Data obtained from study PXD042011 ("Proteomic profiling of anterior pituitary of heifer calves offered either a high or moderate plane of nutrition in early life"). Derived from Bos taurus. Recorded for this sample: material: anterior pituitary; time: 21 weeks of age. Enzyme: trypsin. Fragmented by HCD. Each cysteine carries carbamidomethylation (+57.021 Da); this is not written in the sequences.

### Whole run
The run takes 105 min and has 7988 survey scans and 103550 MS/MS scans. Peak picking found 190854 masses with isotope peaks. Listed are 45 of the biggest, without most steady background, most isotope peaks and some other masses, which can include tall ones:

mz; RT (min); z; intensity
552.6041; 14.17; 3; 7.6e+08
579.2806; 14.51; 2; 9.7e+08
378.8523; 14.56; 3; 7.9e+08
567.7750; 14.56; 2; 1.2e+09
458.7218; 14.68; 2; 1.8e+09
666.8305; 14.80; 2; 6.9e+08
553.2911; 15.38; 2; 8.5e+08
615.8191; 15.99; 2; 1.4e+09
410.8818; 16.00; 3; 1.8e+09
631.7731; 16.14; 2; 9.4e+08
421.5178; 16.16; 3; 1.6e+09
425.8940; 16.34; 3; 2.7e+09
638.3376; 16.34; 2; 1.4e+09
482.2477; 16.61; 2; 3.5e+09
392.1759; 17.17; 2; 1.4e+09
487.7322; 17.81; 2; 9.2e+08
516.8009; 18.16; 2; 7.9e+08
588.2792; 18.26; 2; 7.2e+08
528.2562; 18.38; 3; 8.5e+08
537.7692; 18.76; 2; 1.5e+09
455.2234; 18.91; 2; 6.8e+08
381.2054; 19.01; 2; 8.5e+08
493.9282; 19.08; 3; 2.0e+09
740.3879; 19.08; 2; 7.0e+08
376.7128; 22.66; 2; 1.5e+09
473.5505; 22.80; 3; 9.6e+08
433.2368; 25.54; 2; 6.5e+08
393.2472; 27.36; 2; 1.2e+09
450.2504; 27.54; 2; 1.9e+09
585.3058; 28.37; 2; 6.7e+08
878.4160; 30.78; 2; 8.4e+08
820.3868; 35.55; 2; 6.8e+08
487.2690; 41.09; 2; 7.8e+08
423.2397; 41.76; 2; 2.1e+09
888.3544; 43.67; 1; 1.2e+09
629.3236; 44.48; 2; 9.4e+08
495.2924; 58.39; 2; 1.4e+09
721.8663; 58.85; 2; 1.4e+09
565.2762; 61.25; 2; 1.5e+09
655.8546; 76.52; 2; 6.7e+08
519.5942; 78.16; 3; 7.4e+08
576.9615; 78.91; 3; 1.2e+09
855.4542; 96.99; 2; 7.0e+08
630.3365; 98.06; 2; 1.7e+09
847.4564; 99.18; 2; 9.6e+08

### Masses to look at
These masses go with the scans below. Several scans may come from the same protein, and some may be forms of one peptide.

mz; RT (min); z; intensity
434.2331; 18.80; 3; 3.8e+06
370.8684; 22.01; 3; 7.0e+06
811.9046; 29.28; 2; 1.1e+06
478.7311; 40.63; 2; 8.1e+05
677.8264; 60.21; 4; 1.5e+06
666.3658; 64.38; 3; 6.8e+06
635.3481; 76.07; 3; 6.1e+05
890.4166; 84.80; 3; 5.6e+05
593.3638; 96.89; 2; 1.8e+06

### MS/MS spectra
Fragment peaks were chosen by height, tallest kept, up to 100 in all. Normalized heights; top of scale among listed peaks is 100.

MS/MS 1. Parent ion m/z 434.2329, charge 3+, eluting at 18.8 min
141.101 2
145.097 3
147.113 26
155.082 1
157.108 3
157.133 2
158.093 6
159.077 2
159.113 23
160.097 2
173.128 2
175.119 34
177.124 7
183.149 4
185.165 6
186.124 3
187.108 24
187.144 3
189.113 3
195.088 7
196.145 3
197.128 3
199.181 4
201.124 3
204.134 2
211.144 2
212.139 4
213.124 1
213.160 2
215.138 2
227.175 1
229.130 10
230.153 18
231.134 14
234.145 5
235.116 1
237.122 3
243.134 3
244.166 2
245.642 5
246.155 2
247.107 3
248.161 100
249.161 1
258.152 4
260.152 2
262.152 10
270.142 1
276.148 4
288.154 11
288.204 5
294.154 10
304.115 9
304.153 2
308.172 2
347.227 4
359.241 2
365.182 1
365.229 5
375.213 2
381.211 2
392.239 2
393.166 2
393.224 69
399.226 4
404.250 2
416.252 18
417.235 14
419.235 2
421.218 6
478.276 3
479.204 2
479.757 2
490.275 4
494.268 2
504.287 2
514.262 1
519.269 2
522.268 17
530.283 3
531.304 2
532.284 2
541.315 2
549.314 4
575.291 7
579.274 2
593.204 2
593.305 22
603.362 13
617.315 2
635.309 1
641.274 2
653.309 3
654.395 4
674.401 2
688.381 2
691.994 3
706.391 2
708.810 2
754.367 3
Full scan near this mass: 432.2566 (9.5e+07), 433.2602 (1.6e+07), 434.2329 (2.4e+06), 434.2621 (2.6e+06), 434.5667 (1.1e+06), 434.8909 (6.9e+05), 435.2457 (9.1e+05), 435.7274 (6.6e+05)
Likeliest peptide: no reliable match

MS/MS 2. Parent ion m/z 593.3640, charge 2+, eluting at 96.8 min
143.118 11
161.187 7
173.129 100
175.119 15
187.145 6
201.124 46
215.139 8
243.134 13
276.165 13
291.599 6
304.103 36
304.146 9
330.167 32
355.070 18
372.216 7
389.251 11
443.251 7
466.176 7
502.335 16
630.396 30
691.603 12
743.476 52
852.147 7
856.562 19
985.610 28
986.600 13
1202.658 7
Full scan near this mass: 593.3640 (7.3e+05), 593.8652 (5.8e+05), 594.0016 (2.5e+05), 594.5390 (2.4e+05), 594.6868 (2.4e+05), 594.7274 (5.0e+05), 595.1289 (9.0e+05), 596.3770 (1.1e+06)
Likeliest peptide: SLEILQILTR
Probability correct: 99%
Close rivals: none in contention
Fragment matches: 175.119 [y1]; 276.165 [y2]; 389.251 [y3]; 502.335 [y4]; 630.396 [y5]; 743.476 [y6]; 856.562 [y7]; 985.610 [y8]; 201.124 [b2]; 330.167 [b3]; 443.251 [b4]; 173.129 [a2]; 187.145 [internal LT-28]; 215.139 [internal LT]; 243.134 [internal LE]

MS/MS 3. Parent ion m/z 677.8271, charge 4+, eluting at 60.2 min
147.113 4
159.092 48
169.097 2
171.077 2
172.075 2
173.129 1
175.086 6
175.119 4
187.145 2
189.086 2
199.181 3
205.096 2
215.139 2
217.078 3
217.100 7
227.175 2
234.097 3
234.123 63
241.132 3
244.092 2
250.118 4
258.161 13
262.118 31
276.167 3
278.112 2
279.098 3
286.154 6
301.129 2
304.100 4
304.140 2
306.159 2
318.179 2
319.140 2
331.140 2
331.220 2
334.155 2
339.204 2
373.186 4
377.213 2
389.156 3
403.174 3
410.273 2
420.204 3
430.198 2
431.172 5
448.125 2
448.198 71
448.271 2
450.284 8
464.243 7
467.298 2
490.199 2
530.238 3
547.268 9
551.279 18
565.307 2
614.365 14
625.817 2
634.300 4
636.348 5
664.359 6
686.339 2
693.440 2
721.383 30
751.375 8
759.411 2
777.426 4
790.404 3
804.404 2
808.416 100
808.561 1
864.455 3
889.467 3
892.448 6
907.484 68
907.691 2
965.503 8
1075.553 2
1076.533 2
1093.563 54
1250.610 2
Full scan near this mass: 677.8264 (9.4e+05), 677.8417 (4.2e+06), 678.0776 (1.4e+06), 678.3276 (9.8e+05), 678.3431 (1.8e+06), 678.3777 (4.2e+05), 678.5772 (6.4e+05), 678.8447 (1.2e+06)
Likeliest peptide: KPALGFYDTSEENYQTLDADFRK
Probability correct: 99%
Close rivals: none in contention
Fragment matches: 147.113 [y1]; 450.284 [y3]; 565.307 [y4]; 636.348 [y5]; 751.375 [y6]; 864.455 [y7]; 965.503 [y8]; 1093.563 [y9]; 410.273 [b4]; 467.298 [b5]; 614.365 [b6]; 777.426 [b7]; 892.448 [b8]; 1075.553 [y9-18]; 1076.533 [y9-17]; 759.411 [b7-18]
Likely also present: NFWVSGLSSTTR (2+), giving 175.119 [y1]; 262.118 [b2]; 276.167 [y2]; 377.213 [y3]; 448.198 [b3]; 464.243 [y4]; 547.268 [b4]; 551.279 [y5]; 634.300 [b5]; 664.359 [y6]; 721.383 [y7]; 804.404 [b7]; 808.416 [y8]; 907.484 [y9]

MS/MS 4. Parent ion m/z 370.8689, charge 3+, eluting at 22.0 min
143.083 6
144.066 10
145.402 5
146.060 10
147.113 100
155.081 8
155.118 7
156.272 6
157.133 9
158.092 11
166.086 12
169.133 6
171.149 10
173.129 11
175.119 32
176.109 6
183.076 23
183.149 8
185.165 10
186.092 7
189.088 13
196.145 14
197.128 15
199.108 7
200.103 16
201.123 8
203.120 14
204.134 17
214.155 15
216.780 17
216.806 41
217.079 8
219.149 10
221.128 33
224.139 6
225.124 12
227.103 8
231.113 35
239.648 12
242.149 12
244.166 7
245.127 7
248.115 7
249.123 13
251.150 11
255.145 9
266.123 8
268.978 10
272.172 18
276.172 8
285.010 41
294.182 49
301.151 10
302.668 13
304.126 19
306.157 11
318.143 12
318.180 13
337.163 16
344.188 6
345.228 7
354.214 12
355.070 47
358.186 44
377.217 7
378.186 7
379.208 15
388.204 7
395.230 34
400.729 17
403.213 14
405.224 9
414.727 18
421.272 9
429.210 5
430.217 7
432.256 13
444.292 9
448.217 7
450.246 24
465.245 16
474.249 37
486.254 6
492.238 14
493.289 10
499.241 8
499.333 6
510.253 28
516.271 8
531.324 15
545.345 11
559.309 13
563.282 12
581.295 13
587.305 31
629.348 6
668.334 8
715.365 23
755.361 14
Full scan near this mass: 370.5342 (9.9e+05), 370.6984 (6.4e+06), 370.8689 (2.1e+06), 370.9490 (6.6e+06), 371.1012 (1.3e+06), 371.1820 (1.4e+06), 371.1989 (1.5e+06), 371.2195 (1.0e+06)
Likeliest peptide: no peptide assigned

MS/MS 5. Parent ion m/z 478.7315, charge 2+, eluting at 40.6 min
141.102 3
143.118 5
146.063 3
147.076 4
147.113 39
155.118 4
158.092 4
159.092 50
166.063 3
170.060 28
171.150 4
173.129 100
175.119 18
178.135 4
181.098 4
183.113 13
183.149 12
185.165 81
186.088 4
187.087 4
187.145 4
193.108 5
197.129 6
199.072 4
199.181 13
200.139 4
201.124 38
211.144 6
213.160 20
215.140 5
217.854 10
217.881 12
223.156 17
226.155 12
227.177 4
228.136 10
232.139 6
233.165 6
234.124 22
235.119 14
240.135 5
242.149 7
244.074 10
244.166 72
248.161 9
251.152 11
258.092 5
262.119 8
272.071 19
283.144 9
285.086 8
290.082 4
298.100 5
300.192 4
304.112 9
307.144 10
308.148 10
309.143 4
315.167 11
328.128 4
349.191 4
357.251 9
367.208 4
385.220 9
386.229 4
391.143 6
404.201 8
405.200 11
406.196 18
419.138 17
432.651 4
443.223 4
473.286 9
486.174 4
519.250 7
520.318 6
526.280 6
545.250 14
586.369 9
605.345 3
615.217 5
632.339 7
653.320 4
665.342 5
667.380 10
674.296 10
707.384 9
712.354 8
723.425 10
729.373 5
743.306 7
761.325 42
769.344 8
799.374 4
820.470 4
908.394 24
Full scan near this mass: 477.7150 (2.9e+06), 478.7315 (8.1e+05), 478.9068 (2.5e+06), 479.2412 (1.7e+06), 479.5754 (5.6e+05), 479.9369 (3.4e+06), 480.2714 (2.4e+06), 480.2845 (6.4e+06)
Likeliest peptide: ECFYIPK
Probability correct: 98%
Close rivals: none in contention
Fragment matches: 147.113 [y1]; 244.166 [y2]; 357.251 [y3]; 520.318 [y4]; 667.380 [y5]; 290.082 [b2]; 226.155 [y2-18]; 272.071 [b2-18]; 419.138 [b3-18]
Likely also present: VLSLNFSECHTK (3+), giving 213.160 [b2]; 248.161 [y2]; 300.192 [b3]; 385.220 [y3]; 545.250 [y4]; 674.296 [y5]; 761.325 [y6]; 908.394 [y7]

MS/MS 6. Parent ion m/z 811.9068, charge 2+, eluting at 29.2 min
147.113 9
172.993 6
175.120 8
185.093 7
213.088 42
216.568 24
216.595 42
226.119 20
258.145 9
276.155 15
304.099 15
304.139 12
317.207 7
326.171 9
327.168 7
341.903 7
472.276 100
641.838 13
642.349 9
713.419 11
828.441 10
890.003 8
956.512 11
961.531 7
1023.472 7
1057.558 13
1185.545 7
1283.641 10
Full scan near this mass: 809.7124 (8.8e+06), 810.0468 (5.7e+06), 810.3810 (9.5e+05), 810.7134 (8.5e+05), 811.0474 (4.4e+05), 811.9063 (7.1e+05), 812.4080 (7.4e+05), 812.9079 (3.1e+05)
Likeliest peptide: GAPDPQTQDAGIPVEK
Probability correct: 99%
Close rivals: none in contention
Fragment matches: 147.113 [y1]; 276.155 [y2]; 472.276 [y4]; 713.419 [y7]; 828.441 [y8]; 956.512 [y9]; 1057.558 [y10]; 641.838 [y12(2+)]; 226.119 [b3]; 258.145 [y2-18]; 185.093 [internal PD-28]; 213.088 [internal PD]; 326.171 [internal PVE]; 327.168 [internal PQT]

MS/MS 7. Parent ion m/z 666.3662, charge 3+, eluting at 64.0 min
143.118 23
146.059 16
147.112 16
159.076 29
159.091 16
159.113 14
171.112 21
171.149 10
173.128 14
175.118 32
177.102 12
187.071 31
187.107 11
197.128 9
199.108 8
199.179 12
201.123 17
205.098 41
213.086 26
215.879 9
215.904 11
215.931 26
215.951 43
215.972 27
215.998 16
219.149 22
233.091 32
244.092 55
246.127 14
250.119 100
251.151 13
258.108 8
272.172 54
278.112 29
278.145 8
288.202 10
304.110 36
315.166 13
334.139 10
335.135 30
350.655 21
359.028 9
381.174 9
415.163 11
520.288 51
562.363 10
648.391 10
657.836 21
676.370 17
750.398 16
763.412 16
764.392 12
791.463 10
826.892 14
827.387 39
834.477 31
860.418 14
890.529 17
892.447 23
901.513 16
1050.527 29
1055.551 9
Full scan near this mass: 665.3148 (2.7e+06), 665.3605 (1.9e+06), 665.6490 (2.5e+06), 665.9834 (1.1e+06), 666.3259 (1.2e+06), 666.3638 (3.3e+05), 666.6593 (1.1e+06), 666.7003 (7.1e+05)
Likeliest peptide: HIVVISGAGISAESGVPTFR
Probability correct: 90%
Close rivals: none in contention
Fragment matches: 175.118 [y1]; 520.288 [y4]; 676.370 [y6]; 763.412 [y7]; 892.447 [y8]; 1050.527 [y10]; 251.151 [b2]; 562.363 [b5]; 834.477 [b9]

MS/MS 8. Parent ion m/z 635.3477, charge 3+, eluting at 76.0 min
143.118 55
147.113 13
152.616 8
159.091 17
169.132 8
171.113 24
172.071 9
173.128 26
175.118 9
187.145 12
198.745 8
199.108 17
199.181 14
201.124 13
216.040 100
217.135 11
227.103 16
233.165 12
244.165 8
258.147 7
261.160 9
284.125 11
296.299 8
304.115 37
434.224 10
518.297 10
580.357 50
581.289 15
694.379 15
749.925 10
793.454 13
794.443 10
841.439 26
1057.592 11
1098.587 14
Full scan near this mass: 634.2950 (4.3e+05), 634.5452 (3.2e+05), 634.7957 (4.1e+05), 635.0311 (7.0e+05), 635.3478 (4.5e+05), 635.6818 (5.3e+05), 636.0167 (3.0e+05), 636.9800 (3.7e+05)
Likeliest peptide: VRPLNPEGSLFLFGTEK
Probability correct: 90%
Close rivals: none in contention
Fragment matches: 147.113 [y1]; 434.224 [y4]; 581.289 [y5]; 694.379 [y6]; 841.439 [y7]; 1098.587 [y10]; 580.357 [b5]; 258.147 [y2-18]; 284.125 [internal PEG]

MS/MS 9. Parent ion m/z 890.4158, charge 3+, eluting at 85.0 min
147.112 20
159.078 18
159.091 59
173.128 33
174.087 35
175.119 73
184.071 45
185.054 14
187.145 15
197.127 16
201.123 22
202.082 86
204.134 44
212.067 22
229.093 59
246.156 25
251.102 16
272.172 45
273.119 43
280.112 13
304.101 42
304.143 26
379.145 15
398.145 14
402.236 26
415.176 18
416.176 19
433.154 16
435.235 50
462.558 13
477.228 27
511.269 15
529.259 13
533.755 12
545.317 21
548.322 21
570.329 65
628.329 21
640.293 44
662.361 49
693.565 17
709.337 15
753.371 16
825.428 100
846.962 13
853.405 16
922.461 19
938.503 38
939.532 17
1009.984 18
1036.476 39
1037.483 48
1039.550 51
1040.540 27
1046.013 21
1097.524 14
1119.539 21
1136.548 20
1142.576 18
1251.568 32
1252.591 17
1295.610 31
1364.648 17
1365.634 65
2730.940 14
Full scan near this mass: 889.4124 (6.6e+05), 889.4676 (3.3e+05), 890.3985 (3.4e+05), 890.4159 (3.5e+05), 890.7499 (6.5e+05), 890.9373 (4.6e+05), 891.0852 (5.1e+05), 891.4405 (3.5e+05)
Likeliest peptide: NSACFACILLSHGEENLIYGTDGK
Probability correct: 90%
Close rivals: none in contention
Fragment matches: 147.112 [y1]; 204.134 [y2]; 477.228 [y5]; 640.293 [y6]; 753.371 [y7]; 1295.610 [y12]; 1009.984 [y18(2+)]; 202.082 [b2]; 273.119 [b3]; 433.154 [b4]; 184.071 [b2-18]; 185.054 [b2-17]; 174.087 [a2]; 379.145 [internal ACF]
Likely also present: SLDNVVYKPWQYHAVTDTECLTLYNIYPR (4+), giving 175.119 [y1]; 201.123 [b2]; 272.172 [y2]; 435.235 [y3]; 529.259 [b5]; 548.322 [y4]; 628.329 [b6]; 662.361 [y5]; 825.428 [y6]; 938.503 [y7]; 1039.550 [y8]

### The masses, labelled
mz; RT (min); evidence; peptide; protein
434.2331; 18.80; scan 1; unknown; -
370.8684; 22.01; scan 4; unknown; -
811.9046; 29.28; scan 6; GAPDPQTQDAGIPVEK; SIRT5
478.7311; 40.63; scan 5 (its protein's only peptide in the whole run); ECFYIPK; KYNU (rests on one peptide)
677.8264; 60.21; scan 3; KPALGFYDTSEENYQTLDADFRK; CDC5L
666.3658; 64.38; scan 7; HIVVISGAGISAESGVPTFR; SIRT5
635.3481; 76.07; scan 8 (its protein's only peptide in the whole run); VRPLNPEGSLFLFGTEK; CDC42BPG (rests on one peptide)
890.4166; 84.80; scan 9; NSACFACILLSHGEENLIYGTDGK; CASP7
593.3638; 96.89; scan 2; SLEILQILTR; CASP7

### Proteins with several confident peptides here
- Scans 2 and 9: 2 peptides of Caspase-3 (CASP7, A0AAA9S706). These scans cover residues 161-184 and 283-292 of its 329 residues.
- Scans 6 and 7: 2 peptides of NAD-dependent protein deacylase sirtuin-5, mitochondrial (SIRT5, Q3ZBQ0). These scans cover residues 52-71 and 188-203 of its 310 residues.